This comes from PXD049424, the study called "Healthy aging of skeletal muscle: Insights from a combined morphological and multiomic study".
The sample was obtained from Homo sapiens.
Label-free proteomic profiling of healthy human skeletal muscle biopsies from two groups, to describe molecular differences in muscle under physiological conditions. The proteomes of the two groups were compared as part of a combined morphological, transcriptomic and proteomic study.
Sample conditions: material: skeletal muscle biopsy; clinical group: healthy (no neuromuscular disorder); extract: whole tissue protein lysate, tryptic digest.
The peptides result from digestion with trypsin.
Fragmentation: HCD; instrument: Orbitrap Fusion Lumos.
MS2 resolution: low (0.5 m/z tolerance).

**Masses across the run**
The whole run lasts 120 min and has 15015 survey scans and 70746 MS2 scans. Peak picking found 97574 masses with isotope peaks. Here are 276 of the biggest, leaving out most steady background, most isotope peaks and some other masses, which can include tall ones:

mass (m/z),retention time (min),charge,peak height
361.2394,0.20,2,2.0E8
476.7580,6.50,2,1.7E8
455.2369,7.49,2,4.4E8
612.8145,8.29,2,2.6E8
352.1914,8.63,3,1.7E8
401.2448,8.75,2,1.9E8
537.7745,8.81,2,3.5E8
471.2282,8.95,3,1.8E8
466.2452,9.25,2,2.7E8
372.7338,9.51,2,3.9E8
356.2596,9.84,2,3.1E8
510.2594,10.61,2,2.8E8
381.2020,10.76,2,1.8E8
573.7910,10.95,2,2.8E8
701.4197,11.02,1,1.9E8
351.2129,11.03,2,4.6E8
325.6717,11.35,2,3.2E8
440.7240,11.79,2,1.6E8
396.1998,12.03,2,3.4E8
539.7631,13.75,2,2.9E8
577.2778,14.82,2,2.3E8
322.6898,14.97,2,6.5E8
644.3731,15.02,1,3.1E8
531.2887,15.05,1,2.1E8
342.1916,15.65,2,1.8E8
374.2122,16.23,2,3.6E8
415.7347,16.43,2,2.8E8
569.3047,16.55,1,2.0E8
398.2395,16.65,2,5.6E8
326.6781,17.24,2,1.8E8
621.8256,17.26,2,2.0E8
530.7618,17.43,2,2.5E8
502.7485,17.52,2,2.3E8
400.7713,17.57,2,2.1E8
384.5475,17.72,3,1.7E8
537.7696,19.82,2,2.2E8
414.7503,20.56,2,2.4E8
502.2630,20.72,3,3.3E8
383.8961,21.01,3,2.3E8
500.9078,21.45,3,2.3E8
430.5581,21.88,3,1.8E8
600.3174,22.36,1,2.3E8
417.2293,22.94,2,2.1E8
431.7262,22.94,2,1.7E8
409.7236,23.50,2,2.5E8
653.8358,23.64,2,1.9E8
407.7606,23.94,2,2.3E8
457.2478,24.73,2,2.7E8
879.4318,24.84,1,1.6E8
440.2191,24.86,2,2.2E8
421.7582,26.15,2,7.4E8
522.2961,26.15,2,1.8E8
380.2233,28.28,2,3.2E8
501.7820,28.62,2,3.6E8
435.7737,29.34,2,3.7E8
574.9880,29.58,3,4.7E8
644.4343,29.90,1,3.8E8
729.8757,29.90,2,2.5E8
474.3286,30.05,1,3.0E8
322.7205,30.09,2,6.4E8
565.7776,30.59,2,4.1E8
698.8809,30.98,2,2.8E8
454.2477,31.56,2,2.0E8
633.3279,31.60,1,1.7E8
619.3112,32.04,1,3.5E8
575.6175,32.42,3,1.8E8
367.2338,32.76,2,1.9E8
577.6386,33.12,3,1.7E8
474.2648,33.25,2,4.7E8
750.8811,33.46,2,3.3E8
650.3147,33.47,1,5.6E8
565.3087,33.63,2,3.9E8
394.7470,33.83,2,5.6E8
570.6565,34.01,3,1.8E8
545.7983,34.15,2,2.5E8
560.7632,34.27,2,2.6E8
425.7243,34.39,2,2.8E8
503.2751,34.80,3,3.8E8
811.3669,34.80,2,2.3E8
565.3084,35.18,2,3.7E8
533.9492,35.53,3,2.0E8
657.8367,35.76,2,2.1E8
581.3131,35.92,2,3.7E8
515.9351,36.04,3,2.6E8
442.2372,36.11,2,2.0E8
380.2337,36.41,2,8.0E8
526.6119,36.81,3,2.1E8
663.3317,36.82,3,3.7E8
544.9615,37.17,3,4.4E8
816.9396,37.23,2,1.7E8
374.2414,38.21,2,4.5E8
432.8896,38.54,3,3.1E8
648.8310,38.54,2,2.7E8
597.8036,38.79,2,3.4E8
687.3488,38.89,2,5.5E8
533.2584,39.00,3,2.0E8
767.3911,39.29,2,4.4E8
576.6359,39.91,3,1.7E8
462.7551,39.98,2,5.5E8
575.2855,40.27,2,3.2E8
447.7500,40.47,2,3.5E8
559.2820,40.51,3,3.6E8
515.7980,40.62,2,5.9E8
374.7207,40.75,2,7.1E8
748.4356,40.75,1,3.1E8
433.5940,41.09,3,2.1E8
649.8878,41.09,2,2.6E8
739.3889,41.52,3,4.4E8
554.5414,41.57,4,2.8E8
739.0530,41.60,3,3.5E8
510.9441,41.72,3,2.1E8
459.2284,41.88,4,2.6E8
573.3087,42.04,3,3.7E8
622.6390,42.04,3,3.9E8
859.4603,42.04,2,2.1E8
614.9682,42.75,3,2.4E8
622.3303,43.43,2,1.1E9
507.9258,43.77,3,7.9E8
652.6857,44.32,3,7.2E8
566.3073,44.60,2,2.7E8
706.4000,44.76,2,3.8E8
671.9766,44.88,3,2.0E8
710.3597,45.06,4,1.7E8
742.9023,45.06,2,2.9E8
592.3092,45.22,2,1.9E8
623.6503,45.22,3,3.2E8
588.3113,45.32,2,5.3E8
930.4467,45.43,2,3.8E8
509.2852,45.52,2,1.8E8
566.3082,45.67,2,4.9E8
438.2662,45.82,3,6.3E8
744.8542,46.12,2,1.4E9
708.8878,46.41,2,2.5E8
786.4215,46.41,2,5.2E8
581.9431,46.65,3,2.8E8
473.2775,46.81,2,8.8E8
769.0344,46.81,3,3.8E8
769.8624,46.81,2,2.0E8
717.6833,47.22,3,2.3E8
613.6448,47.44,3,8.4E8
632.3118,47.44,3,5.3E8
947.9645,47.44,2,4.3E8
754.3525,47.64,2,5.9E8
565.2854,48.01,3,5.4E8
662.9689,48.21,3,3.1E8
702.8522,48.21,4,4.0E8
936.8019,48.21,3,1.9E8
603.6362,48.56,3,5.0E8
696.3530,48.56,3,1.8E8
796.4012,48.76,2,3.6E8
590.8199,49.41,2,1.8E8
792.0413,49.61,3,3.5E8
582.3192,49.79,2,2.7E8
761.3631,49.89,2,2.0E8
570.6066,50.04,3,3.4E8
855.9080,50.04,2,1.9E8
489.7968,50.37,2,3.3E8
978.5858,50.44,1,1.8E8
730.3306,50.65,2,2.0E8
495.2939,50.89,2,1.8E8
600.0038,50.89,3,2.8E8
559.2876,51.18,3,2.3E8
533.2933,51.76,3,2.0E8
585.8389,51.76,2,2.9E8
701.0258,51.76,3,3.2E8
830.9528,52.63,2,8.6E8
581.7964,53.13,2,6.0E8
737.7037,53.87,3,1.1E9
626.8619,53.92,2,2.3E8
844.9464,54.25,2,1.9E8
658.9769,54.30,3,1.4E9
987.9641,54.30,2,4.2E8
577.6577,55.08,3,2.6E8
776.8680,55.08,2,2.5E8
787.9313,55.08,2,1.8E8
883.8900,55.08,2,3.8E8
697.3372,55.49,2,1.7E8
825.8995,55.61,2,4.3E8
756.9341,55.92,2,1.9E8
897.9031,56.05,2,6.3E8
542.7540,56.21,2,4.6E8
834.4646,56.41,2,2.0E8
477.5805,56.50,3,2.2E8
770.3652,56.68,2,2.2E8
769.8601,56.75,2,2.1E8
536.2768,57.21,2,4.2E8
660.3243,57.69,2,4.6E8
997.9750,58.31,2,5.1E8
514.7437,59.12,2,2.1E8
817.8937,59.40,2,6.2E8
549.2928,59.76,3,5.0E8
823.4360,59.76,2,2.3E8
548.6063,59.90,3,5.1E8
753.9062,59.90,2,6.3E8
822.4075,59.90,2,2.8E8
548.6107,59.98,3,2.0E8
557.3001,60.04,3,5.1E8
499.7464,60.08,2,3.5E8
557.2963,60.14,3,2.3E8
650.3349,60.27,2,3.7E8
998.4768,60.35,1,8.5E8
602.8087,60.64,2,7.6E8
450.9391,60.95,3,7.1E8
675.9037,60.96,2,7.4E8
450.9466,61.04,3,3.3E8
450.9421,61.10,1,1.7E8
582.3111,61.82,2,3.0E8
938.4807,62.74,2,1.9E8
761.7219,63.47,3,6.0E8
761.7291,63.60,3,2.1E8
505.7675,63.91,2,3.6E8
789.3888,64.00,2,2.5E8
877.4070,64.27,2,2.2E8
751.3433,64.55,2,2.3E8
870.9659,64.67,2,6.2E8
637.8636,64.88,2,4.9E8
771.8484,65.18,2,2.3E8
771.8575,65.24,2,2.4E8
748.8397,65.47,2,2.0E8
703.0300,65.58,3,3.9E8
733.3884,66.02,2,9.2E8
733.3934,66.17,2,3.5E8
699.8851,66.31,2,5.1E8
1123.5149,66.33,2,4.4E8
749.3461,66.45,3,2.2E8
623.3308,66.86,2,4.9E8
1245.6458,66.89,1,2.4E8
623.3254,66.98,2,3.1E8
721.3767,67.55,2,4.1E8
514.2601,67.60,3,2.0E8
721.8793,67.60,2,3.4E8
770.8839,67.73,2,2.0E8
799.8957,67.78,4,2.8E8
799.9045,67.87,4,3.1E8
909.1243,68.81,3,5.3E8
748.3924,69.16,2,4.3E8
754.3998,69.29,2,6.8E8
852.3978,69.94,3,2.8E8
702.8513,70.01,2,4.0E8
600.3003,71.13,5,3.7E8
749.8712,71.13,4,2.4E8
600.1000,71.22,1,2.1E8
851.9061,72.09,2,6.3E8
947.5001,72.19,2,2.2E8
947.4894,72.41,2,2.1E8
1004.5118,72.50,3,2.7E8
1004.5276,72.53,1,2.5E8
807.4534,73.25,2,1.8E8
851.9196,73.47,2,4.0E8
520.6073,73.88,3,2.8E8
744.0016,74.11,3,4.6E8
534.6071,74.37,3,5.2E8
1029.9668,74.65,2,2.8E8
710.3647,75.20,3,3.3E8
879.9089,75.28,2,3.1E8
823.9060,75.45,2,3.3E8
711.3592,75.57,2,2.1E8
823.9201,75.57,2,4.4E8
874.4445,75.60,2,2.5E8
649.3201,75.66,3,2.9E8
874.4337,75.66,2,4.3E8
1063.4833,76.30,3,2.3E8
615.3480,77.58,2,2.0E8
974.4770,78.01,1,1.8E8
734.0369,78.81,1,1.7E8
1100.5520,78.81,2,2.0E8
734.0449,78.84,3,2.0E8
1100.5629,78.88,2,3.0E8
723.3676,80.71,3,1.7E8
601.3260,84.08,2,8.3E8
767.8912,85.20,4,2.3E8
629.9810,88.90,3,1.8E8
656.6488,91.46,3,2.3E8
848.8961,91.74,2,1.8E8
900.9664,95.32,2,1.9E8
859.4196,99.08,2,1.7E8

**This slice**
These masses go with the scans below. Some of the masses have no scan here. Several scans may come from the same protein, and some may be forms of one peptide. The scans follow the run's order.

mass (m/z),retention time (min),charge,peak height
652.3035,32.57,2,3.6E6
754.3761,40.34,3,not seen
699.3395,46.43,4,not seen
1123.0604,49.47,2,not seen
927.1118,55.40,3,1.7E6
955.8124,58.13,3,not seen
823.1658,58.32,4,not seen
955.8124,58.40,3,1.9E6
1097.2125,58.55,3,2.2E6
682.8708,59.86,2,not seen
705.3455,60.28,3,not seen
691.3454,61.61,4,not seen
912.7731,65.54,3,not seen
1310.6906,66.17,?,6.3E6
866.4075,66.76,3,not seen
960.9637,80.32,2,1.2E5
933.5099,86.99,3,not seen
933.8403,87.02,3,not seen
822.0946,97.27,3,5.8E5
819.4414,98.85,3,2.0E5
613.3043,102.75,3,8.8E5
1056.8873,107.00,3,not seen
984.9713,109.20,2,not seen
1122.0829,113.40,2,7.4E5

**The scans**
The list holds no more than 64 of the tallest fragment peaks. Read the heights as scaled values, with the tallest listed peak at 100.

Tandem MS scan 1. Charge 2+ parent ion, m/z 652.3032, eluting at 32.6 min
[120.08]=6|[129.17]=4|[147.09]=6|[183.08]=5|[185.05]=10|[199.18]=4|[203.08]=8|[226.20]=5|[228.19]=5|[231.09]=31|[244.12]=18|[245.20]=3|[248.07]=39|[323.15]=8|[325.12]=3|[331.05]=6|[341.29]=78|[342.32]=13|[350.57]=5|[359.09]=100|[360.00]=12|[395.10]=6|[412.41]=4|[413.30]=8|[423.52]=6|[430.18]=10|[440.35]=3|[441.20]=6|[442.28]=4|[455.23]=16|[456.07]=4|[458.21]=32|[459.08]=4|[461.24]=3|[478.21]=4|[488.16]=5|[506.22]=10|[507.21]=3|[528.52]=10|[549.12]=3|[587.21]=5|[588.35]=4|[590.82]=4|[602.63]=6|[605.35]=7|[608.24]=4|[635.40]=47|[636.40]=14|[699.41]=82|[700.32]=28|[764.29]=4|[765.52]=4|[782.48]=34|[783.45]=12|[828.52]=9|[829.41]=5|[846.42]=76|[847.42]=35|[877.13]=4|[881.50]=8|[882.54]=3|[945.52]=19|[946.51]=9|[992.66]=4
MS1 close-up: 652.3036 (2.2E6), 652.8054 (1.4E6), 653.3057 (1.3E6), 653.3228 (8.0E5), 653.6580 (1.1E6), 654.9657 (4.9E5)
Fragment annotation:
147.09  y1
244.12  y2
341.29  y3
455.23  y4
699.41  y6
846.42  y7
945.52  y8
231.09  b2
359.09  b3
458.21  b4
605.35  b5
129.17  y1-H2O
226.20  y2-H2O
323.15  y3-H2O
441.20  b4-NH3
587.21  b5-H2O
203.08  a2
331.05  a3
430.18  a4
120.08  F immonium
360.00  b3 isotope
456.07  y4 isotope
459.08  b4 isotope
700.32  y6 isotope
847.42  y7 isotope
946.51  y8 isotope
Likeliest peptide: DDQVFPM(+15.99)NPPK
Probability: 0.99

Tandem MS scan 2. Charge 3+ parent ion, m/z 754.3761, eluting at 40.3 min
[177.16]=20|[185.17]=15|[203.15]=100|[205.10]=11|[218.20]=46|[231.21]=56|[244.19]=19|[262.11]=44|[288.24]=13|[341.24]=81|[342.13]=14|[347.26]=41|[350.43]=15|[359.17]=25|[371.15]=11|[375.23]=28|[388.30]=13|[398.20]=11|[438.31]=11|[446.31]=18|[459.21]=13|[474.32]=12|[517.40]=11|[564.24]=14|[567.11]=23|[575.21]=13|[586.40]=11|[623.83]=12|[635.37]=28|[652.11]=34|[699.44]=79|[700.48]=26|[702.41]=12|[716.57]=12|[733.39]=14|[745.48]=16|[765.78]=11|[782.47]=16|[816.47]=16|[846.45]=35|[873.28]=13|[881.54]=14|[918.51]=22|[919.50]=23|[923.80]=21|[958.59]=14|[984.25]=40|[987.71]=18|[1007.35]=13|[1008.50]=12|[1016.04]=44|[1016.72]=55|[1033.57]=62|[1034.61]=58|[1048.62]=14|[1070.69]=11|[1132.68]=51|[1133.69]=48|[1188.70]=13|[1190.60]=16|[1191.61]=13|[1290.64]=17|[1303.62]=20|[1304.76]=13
Against scan 1, the neutral mass is about 957.51 Da heavier. Recurring here: scan 1's y2, y3, y6 and y7.
Fragment annotation:
244.19  y2
341.24  y3
699.44  y6
350.43  y6++
846.45  y7
1303.62  y11
652.11  y11++
716.57  y12++
765.78  y13++
816.47  y14++
873.28  y15++
923.80  y16++
987.71  y18++
1016.04  y19++
231.21  b2
288.24  b3
958.59  b10
438.31  y4-NH3
398.20  b5-H2O
203.15  a2
1188.70  b12 or y10
700.48  y6 isotope
1304.76  y11 isotope
Likeliest peptide: TEGGATLTVKDDQVFPM(+15.99)NPPK
Probability: 0.95

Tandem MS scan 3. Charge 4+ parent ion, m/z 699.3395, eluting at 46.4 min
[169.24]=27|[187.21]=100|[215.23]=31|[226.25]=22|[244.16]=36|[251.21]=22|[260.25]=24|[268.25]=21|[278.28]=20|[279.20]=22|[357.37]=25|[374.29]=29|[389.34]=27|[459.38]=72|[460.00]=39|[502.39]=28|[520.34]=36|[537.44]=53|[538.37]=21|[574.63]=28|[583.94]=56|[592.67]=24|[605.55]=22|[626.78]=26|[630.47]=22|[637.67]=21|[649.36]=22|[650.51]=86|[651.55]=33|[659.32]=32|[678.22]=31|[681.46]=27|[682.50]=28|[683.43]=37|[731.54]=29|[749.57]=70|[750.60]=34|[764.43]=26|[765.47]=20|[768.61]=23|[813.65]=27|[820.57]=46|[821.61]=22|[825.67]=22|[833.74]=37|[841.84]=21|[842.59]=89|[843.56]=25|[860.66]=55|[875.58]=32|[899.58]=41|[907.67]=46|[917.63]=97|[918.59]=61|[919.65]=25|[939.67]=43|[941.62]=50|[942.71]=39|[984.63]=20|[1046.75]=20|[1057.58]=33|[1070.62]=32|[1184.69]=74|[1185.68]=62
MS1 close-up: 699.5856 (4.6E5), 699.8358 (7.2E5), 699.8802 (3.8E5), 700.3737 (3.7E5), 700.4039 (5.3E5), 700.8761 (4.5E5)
Fragment annotation:
260.25  y2
374.29  y3
537.44  y4
650.51  y5
749.57  y6
820.57  y7
917.63  y8
459.38  y8++
1046.75  y9
592.67  y10++
833.74  y14++
279.20  b2
520.34  b4
649.36  b5
764.43  b6
681.46  b11++
583.94  b14+++
939.67  b15++
626.78  b15+++
659.32  b16+++
357.37  y3-NH3
731.54  y6-H2O
899.58  y8-H2O
389.34  b3-H2O
502.39  b4-H2O
251.21  a2
538.37  y4 isotope
651.55  y5 isotope
750.60  y6 isotope
821.61  y7 isotope
918.59  y8 isotope
Likeliest peptide: YDKIEDM(+15.99)AM(+15.99)MTHLHEPAVLYNLK
Probability: 0.60
Competing matches: YDKIEDM(+15.99)AMM(+15.99)THLHEPAVLYNLK [0.30]; YDKIEDMAM(+15.99)M(+15.99)THLHEPAVLYNLK [0.05]
The site of the modification is ambiguous.

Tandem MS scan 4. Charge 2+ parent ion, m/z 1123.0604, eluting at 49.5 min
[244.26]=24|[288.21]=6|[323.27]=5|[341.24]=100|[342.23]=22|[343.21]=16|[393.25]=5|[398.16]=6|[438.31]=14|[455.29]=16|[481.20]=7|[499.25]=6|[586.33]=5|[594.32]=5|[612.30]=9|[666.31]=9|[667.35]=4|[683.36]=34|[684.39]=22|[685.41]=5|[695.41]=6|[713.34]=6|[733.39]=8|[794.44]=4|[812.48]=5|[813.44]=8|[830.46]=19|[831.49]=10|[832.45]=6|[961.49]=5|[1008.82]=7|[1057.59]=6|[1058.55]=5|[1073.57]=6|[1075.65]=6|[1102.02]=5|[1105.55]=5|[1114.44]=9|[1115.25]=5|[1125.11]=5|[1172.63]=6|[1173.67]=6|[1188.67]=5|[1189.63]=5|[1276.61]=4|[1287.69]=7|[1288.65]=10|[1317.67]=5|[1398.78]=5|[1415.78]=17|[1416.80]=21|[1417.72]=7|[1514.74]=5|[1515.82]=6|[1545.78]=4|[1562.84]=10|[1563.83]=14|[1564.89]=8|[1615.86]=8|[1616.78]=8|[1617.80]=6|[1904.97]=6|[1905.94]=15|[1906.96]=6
Against scan 2, the neutral mass is about 16.00 Da lighter. Recurring here: scan 2's b3, y2 and y3. Shifted by that mass: scan 2's y6 to 683.36, y11 to 1287.69.
Fragment annotation:
244.26  y2
341.24  y3
455.29  y4
586.33  y5
683.36  y6
1057.59  y9
1172.63  y10
1287.69  y11
1514.74  y13
1615.86  y14
288.21  b3
1073.57  b11
1188.67  b12
1562.84  b15
1904.97  b18
323.27  y3-H2O
438.31  y4-NH3
666.31  y6-NH3
398.16  b5-H2O
499.25  b6-H2O
612.30  b7-H2O
713.34  b8-H2O
1545.78  b15-NH3
1288.65  a13
830.46  y7 or b9
1415.78  y12 or b14
667.35  y6-NH3 isotope
1058.55  y9 isotope
1189.63  b12 isotope
1616.78  y14 isotope
Likeliest peptide: TEGGATLTVKDDQVFPMNPPK
Probability: 0.99

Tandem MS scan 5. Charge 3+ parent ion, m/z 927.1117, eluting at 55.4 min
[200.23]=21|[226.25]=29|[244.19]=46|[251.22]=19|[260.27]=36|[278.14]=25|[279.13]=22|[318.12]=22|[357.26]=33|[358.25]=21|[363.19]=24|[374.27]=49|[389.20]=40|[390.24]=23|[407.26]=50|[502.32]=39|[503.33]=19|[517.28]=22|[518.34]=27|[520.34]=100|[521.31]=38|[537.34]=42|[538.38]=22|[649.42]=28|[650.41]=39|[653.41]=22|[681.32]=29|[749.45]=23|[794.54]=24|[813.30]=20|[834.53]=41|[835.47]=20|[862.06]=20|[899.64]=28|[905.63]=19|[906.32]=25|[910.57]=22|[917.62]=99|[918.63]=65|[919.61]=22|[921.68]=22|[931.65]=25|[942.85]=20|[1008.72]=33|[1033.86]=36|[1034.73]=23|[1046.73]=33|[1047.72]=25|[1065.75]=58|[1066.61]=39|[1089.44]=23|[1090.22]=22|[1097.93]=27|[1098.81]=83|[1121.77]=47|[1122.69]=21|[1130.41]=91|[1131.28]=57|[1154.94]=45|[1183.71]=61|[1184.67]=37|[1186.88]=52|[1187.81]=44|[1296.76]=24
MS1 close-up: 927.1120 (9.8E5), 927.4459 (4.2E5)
Fragment annotation: nothing assigned
Likeliest peptide: unidentified

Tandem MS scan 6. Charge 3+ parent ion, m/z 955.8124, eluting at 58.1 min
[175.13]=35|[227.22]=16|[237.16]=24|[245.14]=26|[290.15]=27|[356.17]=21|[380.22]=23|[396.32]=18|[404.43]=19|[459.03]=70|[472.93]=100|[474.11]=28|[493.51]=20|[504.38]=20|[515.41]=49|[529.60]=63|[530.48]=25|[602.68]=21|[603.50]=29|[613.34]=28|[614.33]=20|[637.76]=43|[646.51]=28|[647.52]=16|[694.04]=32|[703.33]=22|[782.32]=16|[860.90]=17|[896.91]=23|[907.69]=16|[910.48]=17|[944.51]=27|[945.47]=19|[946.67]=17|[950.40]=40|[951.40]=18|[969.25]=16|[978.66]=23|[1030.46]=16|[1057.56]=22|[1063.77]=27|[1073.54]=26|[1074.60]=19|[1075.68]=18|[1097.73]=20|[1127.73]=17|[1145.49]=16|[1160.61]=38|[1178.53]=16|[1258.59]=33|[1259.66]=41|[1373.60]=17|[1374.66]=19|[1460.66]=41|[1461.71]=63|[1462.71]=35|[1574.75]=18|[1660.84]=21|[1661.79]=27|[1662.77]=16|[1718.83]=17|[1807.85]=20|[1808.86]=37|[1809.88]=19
Fragment annotation:
175.13  y1
290.15  y2
504.38  y4
782.32  y6
910.48  y7
1073.54  y8
1258.59  y10
1373.60  y11
1460.66  y12
1660.84  y14
1807.85  y15
613.34  b5
356.17  b6++
404.43  b7++
944.51  b8
472.93  b8++
1057.56  b9
529.60  b9++
646.51  b11++
703.33  b12++
896.91  b16++
396.32  b3-NH3
694.04  b12-H2O++
860.90  b15++ or y22+++
945.47  b8 isotope
1074.60  y8 isotope
1661.79  y14 isotope
Likeliest peptide: KRQEAPPHIFSISDNAYQFMLTDR at M+1
Probability: 0.85
Competing matches: something else [0.15]

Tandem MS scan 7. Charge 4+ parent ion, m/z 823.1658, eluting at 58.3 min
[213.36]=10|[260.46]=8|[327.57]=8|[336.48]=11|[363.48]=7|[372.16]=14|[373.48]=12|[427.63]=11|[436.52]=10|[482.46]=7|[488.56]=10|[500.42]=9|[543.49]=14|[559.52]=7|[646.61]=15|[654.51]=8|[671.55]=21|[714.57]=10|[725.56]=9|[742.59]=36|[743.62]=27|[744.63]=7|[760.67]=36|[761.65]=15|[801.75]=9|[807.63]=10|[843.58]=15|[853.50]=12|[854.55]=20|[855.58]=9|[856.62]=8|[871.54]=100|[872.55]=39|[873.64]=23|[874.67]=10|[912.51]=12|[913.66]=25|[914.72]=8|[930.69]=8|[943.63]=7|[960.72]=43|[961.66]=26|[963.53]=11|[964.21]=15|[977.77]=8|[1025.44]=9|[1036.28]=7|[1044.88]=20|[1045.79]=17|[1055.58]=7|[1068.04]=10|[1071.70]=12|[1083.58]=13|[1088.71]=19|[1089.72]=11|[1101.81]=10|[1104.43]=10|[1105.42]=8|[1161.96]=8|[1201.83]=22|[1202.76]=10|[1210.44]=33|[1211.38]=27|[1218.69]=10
Fragment annotation:
260.46  y2
373.48  y3
488.56  y4
559.52  y5
646.61  y6
760.67  y7
960.72  y9
1088.71  y10
1201.83  y11
1025.44  y19++
1104.43  y21++
1161.96  y22++
1210.44  y23++
543.49  b4
671.55  b5
336.48  b5++
742.59  b6
871.54  b7
436.52  b7++
1083.58  b9
963.53  b18++
1101.81  b20++
943.63  y9-NH3
1071.70  y10-NH3
654.51  b5-NH3
725.56  b6-NH3
853.50  b7-H2O
854.55  b7-NH3
1036.28  b19-H2O++
714.57  a6
843.58  a7
1055.58  a9
761.65  y7 isotope
855.58  b7-NH3 isotope
872.55  b7 isotope
961.66  y9 isotope
1089.72  y10 isotope
1202.76  y11 isotope
Likeliest peptide: QREEQAEPDGTEVADKAAYLQSLNSADLLK
Probability: 0.90

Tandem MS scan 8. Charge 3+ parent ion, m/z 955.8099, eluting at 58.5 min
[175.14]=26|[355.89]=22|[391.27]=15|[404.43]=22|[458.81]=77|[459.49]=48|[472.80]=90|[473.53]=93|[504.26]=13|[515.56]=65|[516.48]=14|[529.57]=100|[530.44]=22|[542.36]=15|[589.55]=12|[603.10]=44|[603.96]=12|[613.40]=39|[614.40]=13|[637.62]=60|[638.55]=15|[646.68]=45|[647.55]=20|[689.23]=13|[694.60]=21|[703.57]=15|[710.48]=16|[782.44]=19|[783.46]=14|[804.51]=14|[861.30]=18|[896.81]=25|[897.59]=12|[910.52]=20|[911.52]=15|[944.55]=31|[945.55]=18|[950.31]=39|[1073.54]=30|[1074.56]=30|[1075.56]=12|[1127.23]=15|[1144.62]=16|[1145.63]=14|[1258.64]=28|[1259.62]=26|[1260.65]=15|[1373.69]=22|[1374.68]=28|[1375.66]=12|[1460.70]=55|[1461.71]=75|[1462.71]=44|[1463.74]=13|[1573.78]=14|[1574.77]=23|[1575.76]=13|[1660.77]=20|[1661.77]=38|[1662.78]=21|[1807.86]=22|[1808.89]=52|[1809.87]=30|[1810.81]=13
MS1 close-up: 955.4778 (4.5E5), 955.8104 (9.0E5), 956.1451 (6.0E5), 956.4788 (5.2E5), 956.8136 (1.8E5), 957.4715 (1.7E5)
Fragment annotation:
175.14  y1
391.27  y3
504.26  y4
782.44  y6
910.52  y7
1073.54  y8
1144.62  y9
1258.64  y10
1373.69  y11
1460.70  y12
1573.78  y13
1660.77  y14
1807.86  y15
542.36  b4
613.40  b5
710.48  b6
355.89  b6++
404.43  b7++
944.55  b8
472.80  b8++
529.57  b9++
603.10  b10++
646.68  b11++
861.30  b15++
896.81  b16++
614.40  b5 isotope
945.55  b8 isotope
1145.63  y9 isotope
1259.62  y10 isotope
Likeliest peptide: KRQEAPPHIFSISDNAYQFMLTDR at M+1
Probability: 0.35
Competing matches: KRQEAPPHIFSISDN(+0.98)AYQFMLTDR [0.15]; something else [0.50]

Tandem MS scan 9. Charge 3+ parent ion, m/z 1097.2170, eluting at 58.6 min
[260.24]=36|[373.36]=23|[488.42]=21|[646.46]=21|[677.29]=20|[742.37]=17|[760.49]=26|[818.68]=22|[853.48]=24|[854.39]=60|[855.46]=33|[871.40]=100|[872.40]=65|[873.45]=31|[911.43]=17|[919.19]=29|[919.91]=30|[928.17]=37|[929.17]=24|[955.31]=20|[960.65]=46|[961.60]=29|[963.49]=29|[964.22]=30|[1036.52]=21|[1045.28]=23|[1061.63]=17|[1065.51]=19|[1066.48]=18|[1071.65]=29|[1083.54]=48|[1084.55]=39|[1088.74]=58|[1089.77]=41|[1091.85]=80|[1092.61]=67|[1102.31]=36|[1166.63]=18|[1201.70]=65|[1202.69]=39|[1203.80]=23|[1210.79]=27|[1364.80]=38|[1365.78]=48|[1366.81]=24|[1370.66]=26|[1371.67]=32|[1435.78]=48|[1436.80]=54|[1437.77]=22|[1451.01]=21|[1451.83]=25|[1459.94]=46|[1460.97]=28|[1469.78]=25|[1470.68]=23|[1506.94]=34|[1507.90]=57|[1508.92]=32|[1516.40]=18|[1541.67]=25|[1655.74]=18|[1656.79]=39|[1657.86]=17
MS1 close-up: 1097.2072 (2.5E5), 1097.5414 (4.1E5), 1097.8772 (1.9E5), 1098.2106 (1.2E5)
Same neutral mass as scan 7, at another charge and at about the same time. Recurring here: that scan's b18++, y2, y3, y4, y6, y7, y10 and y11.
Fragment annotation:
260.24  y2
373.36  y3
488.42  y4
646.46  y6
760.49  y7
1088.74  y10
1201.70  y11
1364.80  y12
1435.78  y13
1506.94  y14
742.37  b6
871.40  b7
1083.54  b9
1370.66  b12
1469.78  b13
1655.74  b15
928.17  b17++
963.49  b18++
1045.28  b19++
1071.65  y10-NH3
853.48  b7-H2O
854.39  b7-NH3
1065.51  b9-H2O
919.19  b17-H2O++
911.43  b25+++ or y17++
960.65  y9 or y18++
855.46  b7-NH3 isotope
872.40  b7 isotope
1084.55  b9 isotope
1089.77  y10 isotope
1202.69  y11 isotope
1436.80  y13 isotope
1470.68  b13 isotope
Likeliest peptide: QREEQAEPDGTEVADKAAYLQSLNSADLLK
Probability: 0.99

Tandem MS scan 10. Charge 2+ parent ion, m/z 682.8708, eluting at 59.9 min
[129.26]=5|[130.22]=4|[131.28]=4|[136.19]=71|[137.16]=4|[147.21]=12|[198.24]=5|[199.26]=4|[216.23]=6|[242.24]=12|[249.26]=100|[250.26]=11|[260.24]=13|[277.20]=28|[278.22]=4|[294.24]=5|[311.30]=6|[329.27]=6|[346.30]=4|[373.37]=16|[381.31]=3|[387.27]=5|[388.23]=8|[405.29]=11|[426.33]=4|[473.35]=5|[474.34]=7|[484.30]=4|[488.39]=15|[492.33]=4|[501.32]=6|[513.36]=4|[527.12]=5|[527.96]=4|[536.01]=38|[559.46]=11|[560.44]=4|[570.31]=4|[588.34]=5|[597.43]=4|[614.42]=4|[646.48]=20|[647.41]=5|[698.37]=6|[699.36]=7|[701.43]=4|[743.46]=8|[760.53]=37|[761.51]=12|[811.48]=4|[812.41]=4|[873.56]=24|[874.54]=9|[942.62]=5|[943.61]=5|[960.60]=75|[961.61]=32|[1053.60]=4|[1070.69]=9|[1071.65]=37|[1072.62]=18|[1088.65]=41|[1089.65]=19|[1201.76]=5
Compared with scan 9, the neutral mass is about 1924.90 Da lighter. The peaks in common include scan 9's y2, y3, y4, y6, y7 and y10.
Fragment annotation:
147.21  y1
260.24  y2
373.37  y3
488.39  y4
559.46  y5
646.48  y6
760.53  y7
873.56  y8
960.60  y9
1088.65  y10
277.20  b2
405.29  b3
492.33  b4
129.26  y1-H2O
242.24  y2-H2O
743.46  y7-NH3
942.62  y9-H2O
1070.69  y10-H2O
1071.65  y10-NH3
536.01  y10-H2O++
387.27  b3-H2O
388.23  b3-NH3
474.34  b4-H2O
588.34  b5-NH3
701.43  b6-H2O
249.26  a2
560.44  y5 isotope
647.41  y6 isotope
761.51  y7 isotope
874.54  y8 isotope
961.61  y9 isotope
1072.62  y10-NH3 isotope
1089.65  y10 isotope
Likeliest peptide: YLQSLNSADLLK
Probability: 0.99

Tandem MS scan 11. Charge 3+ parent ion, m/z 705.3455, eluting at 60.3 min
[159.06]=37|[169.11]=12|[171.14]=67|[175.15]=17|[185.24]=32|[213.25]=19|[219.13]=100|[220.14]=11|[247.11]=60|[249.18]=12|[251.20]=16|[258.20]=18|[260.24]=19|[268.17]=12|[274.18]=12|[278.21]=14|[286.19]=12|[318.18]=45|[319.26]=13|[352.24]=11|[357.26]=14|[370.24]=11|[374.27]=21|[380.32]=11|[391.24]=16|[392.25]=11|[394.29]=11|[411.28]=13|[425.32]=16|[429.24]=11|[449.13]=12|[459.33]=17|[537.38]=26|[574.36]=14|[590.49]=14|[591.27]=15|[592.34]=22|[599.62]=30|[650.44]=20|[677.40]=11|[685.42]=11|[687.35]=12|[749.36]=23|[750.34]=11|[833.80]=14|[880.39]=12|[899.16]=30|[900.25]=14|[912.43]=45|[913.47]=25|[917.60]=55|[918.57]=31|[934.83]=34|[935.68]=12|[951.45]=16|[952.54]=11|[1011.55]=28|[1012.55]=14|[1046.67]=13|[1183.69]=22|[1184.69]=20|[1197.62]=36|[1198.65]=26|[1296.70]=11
Fragment annotation:
260.24  y2
374.27  y3
537.38  y4
650.44  y5
749.36  y6
917.60  y8
459.33  y8++
1046.67  y9
1183.69  y10
592.34  y10++
1296.70  y11
833.80  y14++
899.16  y15++
934.83  y16++
247.11  b2
318.18  b3
449.13  b4
1197.62  b10
590.49  b10-H2O++
219.13  a2
357.26  y3-NH3 or b9+++
599.62  b10++ or y15+++
750.34  y6 isotope
918.57  y8 isotope
1184.69  y10 isotope
1198.65  b10 isotope
Likeliest peptide: DMAMMTHLHEPAVLYNLK
Probability: 0.99

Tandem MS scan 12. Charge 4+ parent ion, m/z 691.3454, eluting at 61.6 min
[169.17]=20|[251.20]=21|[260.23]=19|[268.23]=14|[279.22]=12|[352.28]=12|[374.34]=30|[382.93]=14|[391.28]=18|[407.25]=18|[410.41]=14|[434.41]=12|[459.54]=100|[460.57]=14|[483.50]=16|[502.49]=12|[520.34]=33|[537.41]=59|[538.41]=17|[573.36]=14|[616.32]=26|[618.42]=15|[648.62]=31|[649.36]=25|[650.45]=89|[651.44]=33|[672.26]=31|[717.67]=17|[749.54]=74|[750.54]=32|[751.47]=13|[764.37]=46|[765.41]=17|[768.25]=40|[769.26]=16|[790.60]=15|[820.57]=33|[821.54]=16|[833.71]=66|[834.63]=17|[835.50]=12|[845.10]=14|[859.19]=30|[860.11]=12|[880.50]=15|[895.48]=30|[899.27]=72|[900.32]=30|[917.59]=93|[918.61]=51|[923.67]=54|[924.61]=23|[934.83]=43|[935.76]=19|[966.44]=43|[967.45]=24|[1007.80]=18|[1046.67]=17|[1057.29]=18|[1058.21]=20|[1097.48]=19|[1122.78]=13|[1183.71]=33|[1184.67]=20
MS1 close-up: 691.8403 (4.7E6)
Relative to scan 11, the neutral mass is about 648.34 Da heavier. Shared peaks include scan 11's y6, y8, y8++, y9, y10, y14++, y15++ and y16++. Moved by the same mass: that scan's b2 to 895.48 (b7 here), b3 to 966.44 (b8 here), b4 to 1097.48 (b9 here).
Fragment annotation:
260.23  y2
374.34  y3
537.41  y4
650.45  y5
749.54  y6
820.57  y7
917.59  y8
459.54  y8++
1046.67  y9
1183.71  y10
717.67  y12++
768.25  y13++
833.71  y14++
899.27  y15++
934.83  y16++
279.22  b2
407.25  b3
520.34  b4
649.36  b5
764.37  b6
382.93  b6++
895.48  b7
966.44  b8
1097.48  b9
790.60  b13++
859.19  b14++
923.67  b15++
616.32  b15+++
1007.80  b17++
672.26  b17+++
1057.29  b18++
251.20  a2
648.62  b16+++ or y11++
538.41  y4 isotope
651.44  y5 isotope
750.54  y6 isotope
765.41  b6 isotope
821.54  y7 isotope
918.61  y8 isotope
967.45  b8 isotope
1184.67  y10 isotope
Likeliest peptide: YDKIEDMAMMTHLHEPAVLYNLK
Probability: 0.90

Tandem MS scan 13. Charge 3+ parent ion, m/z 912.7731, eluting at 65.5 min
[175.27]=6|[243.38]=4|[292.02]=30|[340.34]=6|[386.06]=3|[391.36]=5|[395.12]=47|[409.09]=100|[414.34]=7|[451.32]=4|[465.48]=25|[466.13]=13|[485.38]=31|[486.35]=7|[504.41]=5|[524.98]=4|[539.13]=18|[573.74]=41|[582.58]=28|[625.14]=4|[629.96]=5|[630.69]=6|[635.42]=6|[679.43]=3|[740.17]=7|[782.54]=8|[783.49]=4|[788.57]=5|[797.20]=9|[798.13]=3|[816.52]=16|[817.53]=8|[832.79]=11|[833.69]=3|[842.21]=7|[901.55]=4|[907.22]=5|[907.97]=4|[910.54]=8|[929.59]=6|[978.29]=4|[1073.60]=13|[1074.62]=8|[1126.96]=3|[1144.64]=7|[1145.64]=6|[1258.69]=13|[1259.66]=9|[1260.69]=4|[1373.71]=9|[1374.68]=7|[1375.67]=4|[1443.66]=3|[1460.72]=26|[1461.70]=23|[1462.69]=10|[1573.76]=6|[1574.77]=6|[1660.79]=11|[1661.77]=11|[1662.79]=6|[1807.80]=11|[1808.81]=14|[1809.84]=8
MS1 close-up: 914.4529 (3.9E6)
Fragment annotation:
175.27  y1
391.36  y3
504.41  y4
635.42  y5
782.54  y6
910.54  y7
1073.60  y8
1144.64  y9
1258.69  y10
1373.71  y11
1460.72  y12
1573.76  y13
1660.79  y14
1807.80  y15
414.34  b3
485.38  b4
243.38  b4++
292.02  b5++
679.43  b6
340.34  b6++
816.52  b7
409.09  b7++
929.59  b8
465.48  b8++
539.13  b9++
582.58  b10++
740.17  b13++
797.20  b14++
832.79  b15++
978.29  b17++
1443.66  y12-NH3
901.55  a8
783.49  y6 isotope
817.53  b7 isotope
1074.62  y8 isotope
1259.66  y10 isotope
1374.68  y11 isotope
1461.70  y12 isotope
1574.77  y13 isotope
1661.77  y14 isotope
Likeliest peptide: RQEAPPHIFSISDNAYQFMLTDR
Probability: 0.90

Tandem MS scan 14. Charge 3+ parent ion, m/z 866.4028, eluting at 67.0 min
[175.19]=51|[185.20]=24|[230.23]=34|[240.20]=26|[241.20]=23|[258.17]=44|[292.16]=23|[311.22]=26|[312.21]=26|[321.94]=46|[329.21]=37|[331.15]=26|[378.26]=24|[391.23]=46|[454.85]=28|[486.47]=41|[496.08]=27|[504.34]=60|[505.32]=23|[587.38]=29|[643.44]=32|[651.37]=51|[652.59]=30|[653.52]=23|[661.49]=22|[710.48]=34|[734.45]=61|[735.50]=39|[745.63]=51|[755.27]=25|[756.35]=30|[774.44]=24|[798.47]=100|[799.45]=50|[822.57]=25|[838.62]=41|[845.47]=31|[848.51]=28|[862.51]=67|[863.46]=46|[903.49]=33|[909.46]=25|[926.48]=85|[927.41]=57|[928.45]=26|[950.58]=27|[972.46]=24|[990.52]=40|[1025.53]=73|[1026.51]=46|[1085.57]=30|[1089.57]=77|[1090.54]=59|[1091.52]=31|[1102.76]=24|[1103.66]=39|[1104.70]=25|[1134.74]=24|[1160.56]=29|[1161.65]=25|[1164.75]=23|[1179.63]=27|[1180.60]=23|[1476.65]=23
Fragment annotation:
175.19  y1
391.23  y3
504.34  y4
651.37  y5
798.47  y6
926.48  y7
1089.57  y8
1160.56  y9
1476.65  y12
1134.74  y19++
258.17  b2
329.21  b3
1103.66  b19++
909.46  y7-NH3
240.20  b2-H2O
311.22  b3-H2O
312.21  b3-NH3
990.52  b9-NH3
230.23  a2
903.49  b8-NH3 or y15-H2O++
799.45  y6 isotope
927.41  y7 isotope
1090.54  y8 isotope
1161.65  y9 isotope
Likeliest peptide: QEAPPHIFSISDNAYQFM(+15.99)LTDR at M+1
Probability: 0.35
Competing matches: QEAPPHIFSISDN(+0.98)AYQFM(+15.99)LTDR [0.05]; something else [0.60]

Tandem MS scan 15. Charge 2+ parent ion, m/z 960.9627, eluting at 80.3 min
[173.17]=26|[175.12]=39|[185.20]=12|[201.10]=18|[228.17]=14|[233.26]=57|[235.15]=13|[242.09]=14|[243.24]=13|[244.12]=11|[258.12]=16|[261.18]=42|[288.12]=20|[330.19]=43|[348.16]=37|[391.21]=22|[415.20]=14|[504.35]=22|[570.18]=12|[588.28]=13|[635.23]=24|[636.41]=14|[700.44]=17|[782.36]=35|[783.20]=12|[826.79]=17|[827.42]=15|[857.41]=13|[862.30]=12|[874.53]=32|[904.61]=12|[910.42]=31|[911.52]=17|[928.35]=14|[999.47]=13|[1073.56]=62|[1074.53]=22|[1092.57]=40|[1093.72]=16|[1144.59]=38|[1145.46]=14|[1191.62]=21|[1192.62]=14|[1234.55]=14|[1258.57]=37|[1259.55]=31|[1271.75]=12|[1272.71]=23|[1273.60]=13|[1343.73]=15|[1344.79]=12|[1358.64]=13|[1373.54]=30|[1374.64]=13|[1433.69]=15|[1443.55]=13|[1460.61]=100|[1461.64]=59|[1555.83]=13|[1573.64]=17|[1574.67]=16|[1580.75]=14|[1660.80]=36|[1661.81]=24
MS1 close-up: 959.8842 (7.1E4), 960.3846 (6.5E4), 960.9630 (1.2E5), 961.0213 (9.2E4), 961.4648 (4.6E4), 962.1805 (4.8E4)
Against scan 13, the neutral mass is about 815.39 Da lighter. Recurring here: that scan's y7, y8, y9, y10, y11, y12, y13 and y14.
Fragment annotation:
175.12  y1
391.21  y3
504.35  y4
635.23  y5
782.36  y6
910.42  y7
1073.56  y8
1144.59  y9
1258.57  y10
1373.54  y11
1460.61  y12
1573.64  y13
1660.80  y14
904.61  y15++
261.18  b2
348.16  b3
1443.55  y12-NH3
330.19  b3-H2O
233.26  a2
783.20  y6 isotope
911.52  y7 isotope
1074.53  y8 isotope
1145.46  y9 isotope
1259.55  y10 isotope
1374.64  y11 isotope
1461.64  y12 isotope
1574.67  y13 isotope
1661.81  y14 isotope
Likeliest peptide: IFSISDNAYQFMLTDR
Probability: 0.99

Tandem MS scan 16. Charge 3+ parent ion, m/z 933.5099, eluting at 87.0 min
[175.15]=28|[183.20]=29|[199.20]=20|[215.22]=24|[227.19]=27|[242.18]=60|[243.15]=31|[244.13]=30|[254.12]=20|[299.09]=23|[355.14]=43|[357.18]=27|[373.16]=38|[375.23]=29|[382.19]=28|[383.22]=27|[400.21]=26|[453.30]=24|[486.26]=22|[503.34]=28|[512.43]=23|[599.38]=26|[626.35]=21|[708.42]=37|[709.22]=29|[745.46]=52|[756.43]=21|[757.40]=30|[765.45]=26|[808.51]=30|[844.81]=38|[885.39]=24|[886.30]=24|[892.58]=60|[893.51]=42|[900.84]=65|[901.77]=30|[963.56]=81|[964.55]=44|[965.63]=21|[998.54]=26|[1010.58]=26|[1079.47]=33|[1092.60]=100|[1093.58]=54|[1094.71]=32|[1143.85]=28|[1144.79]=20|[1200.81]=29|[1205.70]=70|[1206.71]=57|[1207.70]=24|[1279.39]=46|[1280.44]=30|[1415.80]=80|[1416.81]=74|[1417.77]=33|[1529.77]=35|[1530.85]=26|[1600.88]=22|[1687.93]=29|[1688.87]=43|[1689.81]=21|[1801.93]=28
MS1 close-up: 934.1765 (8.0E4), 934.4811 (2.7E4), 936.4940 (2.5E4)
Fragment annotation:
175.15  y1
375.23  y3
503.34  y4
745.46  y7
373.16  y7++
892.58  y8
963.56  y9
1092.60  y10
1205.70  y11
1415.80  y13
708.42  y13++
1529.77  y14
765.45  y14++
1600.88  y15
1687.93  y16
844.81  y16++
900.84  y17++
1079.47  y20++
1143.85  y21++
1279.39  y24++
242.18  b2
299.09  b3
400.21  b4
757.40  b7
885.39  b8
998.54  b9
357.18  y3-H2O
486.26  y4-NH3
756.43  y14-H2O++
382.19  b4-H2O
893.51  y8 isotope
964.55  y9 isotope
1093.58  y10 isotope
1206.71  y11 isotope
1416.81  y13 isotope
1530.85  y14 isotope
Likeliest peptide: IQGTLEDQIISANPLLEAFGNAKTVR
Probability: 0.99

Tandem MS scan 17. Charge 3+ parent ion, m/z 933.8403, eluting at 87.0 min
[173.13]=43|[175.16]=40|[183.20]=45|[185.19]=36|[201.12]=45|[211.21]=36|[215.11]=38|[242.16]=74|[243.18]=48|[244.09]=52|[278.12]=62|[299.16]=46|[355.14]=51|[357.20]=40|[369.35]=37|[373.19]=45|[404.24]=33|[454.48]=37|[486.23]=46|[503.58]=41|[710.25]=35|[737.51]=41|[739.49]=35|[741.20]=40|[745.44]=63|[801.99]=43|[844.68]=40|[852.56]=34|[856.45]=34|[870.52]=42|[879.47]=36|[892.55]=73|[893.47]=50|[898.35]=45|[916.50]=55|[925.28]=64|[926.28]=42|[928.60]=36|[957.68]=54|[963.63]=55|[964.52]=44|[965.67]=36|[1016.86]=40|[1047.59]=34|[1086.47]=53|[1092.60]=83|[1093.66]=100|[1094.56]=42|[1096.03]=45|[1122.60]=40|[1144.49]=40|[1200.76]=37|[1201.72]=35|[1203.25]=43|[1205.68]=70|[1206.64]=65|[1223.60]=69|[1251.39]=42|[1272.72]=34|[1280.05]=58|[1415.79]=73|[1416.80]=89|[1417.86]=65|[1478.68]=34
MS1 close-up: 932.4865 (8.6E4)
Fragment annotation:
175.16  y1
745.44  y7
892.55  y8
963.63  y9
1092.60  y10
1205.68  y11
1415.79  y13
844.68  y16++
957.68  y18++
242.16  b2
299.16  b3
741.20  b14++
893.47  y8 isotope
1206.64  y11 isotope
Likeliest peptide: IQGTLEDQIISANPLLEAFGNAKTVR at M+1
Probability: 0.70
Competing matches: IQGTLEDQ(+0.98)IISANPLLEAFGNAKTVR [0.10]; IQGTLEDQIISAN(+0.98)PLLEAFGNAKTVR [0.05]; something else [0.15]

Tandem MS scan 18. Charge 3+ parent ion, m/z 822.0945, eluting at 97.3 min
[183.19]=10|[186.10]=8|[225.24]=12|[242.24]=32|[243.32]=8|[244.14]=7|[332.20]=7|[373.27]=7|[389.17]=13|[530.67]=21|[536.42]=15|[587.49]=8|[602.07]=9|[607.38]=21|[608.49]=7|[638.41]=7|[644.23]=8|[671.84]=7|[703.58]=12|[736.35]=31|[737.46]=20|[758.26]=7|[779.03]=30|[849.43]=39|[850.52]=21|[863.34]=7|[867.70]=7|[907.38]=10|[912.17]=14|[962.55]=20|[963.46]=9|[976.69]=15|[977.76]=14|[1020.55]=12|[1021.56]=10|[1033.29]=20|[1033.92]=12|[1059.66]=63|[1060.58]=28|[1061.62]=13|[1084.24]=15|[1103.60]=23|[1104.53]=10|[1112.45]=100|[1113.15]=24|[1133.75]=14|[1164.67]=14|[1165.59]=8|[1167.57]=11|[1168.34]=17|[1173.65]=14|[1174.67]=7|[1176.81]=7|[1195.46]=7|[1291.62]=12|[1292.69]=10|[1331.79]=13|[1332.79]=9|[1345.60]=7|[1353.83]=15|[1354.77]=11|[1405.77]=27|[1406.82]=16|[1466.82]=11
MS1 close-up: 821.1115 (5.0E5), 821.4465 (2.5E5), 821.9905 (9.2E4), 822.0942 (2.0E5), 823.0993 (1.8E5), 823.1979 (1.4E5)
Relative to scan 16, the neutral mass is about 334.25 Da lighter. Shared peaks include scan 16's b2. Moved by the same mass, divided by the ion's charge: that scan's y20++ to 912.17 (y17++ here), y21++ to 976.69 (y18++ here), y24++ to 1112.45 (y21++ here).
Fragment annotation:
332.20  y3
389.17  y4
536.42  y5
607.38  y6
736.35  y7
849.43  y8
962.55  y9
1059.66  y10
1173.65  y11
587.49  y11++
1331.79  y13
912.17  y17++
976.69  y18++
1033.29  y19++
1112.45  y21++
242.24  b2
907.38  b8
1020.55  b9
1133.75  b10
1291.62  b12
1405.77  b13
703.58  b13++
225.24  b2-NH3
602.07  b11-H2O++
608.49  y6 isotope
850.52  y8 isotope
963.46  y9 isotope
1021.56  b9 isotope
1060.58  y10 isotope
1174.67  y11 isotope
1292.69  b12 isotope
1332.79  y13 isotope
1406.82  b13 isotope
Likeliest peptide: IQGTLEDQIISANPLLEAFGNAK with a sodium ion in place of a proton (+21.982 Da); the site is not settled
Probability: 0.90

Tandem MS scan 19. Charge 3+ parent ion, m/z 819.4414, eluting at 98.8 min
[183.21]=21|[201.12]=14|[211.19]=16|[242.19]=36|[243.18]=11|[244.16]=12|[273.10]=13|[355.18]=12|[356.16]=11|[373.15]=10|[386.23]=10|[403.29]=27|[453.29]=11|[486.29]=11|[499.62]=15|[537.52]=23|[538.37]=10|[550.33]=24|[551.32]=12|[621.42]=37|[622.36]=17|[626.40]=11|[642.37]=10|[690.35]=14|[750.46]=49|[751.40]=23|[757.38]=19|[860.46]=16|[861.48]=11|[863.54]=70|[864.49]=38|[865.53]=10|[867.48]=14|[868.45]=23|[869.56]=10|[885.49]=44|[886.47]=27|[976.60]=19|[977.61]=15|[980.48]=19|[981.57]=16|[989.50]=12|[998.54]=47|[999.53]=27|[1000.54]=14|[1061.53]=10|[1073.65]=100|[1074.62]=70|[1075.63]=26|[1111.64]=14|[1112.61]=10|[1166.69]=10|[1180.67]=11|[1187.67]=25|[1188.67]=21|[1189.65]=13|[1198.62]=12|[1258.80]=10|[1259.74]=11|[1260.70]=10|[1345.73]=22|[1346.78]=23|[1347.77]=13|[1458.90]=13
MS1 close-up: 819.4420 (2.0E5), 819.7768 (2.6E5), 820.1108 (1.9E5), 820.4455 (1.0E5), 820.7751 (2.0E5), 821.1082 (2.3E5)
Fragment annotation: nothing assigned
Likeliest peptide: no confident match

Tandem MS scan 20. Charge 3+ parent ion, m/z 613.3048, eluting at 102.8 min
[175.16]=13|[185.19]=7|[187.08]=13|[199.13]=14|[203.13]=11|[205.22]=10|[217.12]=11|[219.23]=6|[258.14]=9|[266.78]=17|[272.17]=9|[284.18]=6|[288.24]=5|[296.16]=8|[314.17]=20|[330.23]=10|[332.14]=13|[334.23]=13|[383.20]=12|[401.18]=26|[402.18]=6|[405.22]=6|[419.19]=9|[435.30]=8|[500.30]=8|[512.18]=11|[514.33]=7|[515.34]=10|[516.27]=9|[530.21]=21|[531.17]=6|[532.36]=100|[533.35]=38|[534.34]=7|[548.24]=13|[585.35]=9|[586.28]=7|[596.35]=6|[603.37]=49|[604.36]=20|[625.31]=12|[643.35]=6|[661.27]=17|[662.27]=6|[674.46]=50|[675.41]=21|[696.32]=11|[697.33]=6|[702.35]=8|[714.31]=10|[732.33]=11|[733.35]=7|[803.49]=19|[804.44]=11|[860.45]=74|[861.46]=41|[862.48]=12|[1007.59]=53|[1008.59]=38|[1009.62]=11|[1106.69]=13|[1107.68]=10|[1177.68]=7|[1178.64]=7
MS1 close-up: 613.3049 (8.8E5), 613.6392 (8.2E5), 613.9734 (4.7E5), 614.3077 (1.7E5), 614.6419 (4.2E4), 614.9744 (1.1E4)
Fragment annotation:
175.16  y1
288.24  y2
435.30  y3
532.36  y4
266.78  y4++
603.37  y5
674.46  y6
803.49  y7
860.45  y8
1007.59  y9
1106.69  y10
1177.68  y11
217.12  b2
332.14  b3
419.19  b4
548.24  b5
661.27  b6
732.33  b7
702.35  b14++
514.33  y4-H2O
515.34  y4-NH3
585.35  y5-H2O
199.13  b2-H2O
314.17  b3-H2O
401.18  b4-H2O
530.21  b5-H2O
643.35  b6-H2O
714.31  b7-H2O
402.18  b4-H2O isotope
531.17  b5-H2O isotope
533.35  y4 isotope
604.36  y5 isotope
662.27  b6 isotope
675.41  y6 isotope
733.35  b7 isotope
804.44  y7 isotope
861.46  y8 isotope
1008.59  y9 isotope
1107.68  y10 isotope
Likeliest peptide: (+42.01)-SSDSELAVFGEAAPFLR
Probability: 0.99

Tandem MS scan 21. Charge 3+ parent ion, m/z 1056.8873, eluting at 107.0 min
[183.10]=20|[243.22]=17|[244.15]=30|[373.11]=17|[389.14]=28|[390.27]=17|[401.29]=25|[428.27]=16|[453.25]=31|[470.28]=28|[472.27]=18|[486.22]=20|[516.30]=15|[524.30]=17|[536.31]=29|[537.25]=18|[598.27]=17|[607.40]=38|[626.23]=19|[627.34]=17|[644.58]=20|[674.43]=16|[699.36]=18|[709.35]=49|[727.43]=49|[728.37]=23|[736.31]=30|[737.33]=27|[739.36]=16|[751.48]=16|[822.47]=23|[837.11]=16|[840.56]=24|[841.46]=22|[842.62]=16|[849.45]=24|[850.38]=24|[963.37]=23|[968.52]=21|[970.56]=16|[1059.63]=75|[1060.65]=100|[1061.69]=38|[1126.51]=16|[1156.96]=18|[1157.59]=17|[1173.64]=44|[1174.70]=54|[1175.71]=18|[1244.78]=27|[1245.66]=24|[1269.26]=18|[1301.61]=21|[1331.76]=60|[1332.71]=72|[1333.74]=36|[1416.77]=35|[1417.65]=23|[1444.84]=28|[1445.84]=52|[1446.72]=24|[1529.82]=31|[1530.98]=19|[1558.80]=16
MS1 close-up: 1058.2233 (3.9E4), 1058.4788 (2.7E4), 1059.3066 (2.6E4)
Fragment annotation: nothing assigned
Likeliest peptide: unassigned

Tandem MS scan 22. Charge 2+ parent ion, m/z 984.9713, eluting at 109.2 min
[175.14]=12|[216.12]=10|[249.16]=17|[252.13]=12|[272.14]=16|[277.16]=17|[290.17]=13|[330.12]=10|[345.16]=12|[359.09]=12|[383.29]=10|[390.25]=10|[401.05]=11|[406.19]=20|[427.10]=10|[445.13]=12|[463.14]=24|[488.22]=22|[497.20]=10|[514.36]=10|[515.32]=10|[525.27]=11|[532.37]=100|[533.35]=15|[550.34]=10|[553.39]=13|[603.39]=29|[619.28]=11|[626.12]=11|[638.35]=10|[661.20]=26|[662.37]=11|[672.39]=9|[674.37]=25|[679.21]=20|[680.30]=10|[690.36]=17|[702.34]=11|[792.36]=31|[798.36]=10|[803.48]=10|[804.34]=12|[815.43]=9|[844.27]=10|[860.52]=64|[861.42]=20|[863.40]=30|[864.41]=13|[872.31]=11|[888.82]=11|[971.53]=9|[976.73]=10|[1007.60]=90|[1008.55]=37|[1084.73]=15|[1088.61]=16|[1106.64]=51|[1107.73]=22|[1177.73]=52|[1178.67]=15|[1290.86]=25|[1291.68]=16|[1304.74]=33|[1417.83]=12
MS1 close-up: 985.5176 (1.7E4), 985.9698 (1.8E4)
Against scan 20, the neutral mass is about 131.04 Da heavier. The peaks in common include that scan's y4, y5, y6, y7, y8, y9, y10 and y11. Moved by the same mass: that scan's b3 to 463.14 (b4 here), b4 to 550.34 (b5 here), b5 to 679.21 (b6 here), b6 to 792.36 (b7 here), b7 to 863.40 (b8 here).
Fragment annotation:
175.14  y1
532.37  y4
603.39  y5
674.37  y6
803.48  y7
860.52  y8
1007.60  y9
1106.64  y10
1177.73  y11
1290.86  y12
463.14  b4
550.34  b5
679.21  b6
792.36  b7
863.40  b8
514.36  y4-H2O
1088.61  y10-H2O
330.12  b3-H2O
445.13  b4-H2O
661.20  b6-H2O
533.35  y4 isotope
662.37  b6-H2O isotope
680.30  b6 isotope
861.42  y8 isotope
864.41  b8 isotope
1008.55  y9 isotope
1107.73  y10 isotope
1178.67  y11 isotope
1291.68  y12 isotope
Likeliest peptide: (+42.01)-MSSDSELAVFGEAAPFLR
Probability: 0.99

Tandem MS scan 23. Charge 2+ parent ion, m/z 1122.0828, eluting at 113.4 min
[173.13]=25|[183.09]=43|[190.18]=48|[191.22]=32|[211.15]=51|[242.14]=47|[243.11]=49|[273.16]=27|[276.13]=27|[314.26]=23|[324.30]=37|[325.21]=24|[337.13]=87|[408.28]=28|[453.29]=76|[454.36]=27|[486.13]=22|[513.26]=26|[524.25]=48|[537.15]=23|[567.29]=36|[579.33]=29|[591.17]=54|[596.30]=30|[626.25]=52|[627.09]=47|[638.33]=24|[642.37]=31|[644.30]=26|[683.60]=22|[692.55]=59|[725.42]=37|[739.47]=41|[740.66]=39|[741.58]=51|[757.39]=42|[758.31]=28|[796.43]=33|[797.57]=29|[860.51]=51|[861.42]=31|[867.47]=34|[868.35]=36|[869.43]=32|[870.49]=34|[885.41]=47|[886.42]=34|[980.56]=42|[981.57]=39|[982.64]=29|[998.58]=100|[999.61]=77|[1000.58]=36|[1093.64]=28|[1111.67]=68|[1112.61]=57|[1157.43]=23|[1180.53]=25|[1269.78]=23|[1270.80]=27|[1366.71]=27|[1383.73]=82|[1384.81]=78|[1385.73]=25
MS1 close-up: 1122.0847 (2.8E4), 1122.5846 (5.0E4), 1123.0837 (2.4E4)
Compared with scan 16, this peptide measures about 555.36 Da lighter. Recurring here: scan 16's b2, b7, b8 and b9. Moved by the same mass: that scan's y7 to 190.18 (y2 here), y8 to 337.13 (y3 here), y9 to 408.28 (y4 here), y10 to 537.15 (y5 here), y13 to 860.51 (y8 here).
Fragment annotation:
190.18  y2
337.13  y3
408.28  y4
537.15  y5
860.51  y8
242.14  b2
513.26  b5
642.37  b6
757.39  b7
885.41  b8
998.58  b9
1111.67  b10
1269.78  b12
1383.73  b13
173.13  y2-NH3
739.47  b7-H2O
867.47  b8-H2O
980.56  b9-H2O
1093.64  b10-H2O
1366.71  b13-NH3
861.42  y8 isotope
886.42  b8 isotope
999.61  b9 isotope
1112.61  b10 isotope
1384.81  b13 isotope
Likeliest peptide: IQGTLEDQIISANPLLEAFGN
Probability: 0.99

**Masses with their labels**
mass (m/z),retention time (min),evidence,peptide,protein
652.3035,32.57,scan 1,DDQVFPM(+15.99)NPPK,MYH2 (or a close relative)
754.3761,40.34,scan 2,TEGGATLTVKDDQVFPM(+15.99)NPPK,MYH2
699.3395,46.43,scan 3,YDKIEDM(+15.99)AM(+15.99)MTHLHEPAVLYNLK (site uncertain),MYH2 (or a close relative)
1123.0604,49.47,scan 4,TEGGATLTVKDDQVFPMNPPK,MYH2
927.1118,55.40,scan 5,no label,-
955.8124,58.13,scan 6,KRQEAPPHIFSISDNAYQFMLTDR at M+1,MYH2 (or a close relative)
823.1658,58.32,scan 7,QREEQAEPDGTEVADKAAYLQSLNSADLLK,MYH2 (or a close relative)
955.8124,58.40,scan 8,KRQEAPPHIFSISDNAYQFMLTDR at M+1 (only a guess),"MYH2 (or a close relative), if the peptide is right"
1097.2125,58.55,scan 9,QREEQAEPDGTEVADKAAYLQSLNSADLLK,MYH2 (or a close relative)
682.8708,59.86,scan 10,YLQSLNSADLLK,MYH2 (or a close relative)
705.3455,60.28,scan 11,DMAMMTHLHEPAVLYNLK,MYH2 (or a close relative)
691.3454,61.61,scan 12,YDKIEDMAMMTHLHEPAVLYNLK,MYH2 (or a close relative)
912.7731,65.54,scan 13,RQEAPPHIFSISDNAYQFMLTDR,MYH2 (or a close relative)
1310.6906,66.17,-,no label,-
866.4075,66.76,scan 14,QEAPPHIFSISDNAYQFM(+15.99)LTDR at M+1 (only a guess),"MYH2 (or a close relative), if the peptide is right"
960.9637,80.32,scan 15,IFSISDNAYQFMLTDR,MYH2 (or a close relative)
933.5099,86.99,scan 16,IQGTLEDQIISANPLLEAFGNAKTVR,MYH2
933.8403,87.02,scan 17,IQGTLEDQIISANPLLEAFGNAKTVR at M+1 (modification uncertain),MYH2
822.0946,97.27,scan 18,"IQGTLEDQIISANPLLEAFGNAK plus a sodium ion in place of a proton (+21.982 Da), site not determined",MYH2
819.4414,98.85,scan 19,no label,-
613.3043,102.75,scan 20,(+42.01)-SSDSELAVFGEAAPFLR,MYH2
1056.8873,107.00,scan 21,no label,-
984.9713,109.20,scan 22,(+42.01)-MSSDSELAVFGEAAPFLR,MYH2
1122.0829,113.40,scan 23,IQGTLEDQIISANPLLEAFGN,MYH2

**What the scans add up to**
- Scans 1, 2, 3, 4, 6, 7, 9, 10, 11, 12, 13, 15, 16, 17, 18, 20, 22 and 23: 14 peptides of Myosin-2 (MYH2, Q9UKX2). These scans cover residues 1-18, 64-107, 147-170, 215-240 and 371-400 of its 1941 residues. 8 of the peptides could also come from a close relative. Scans 8 and 14 may belong here too.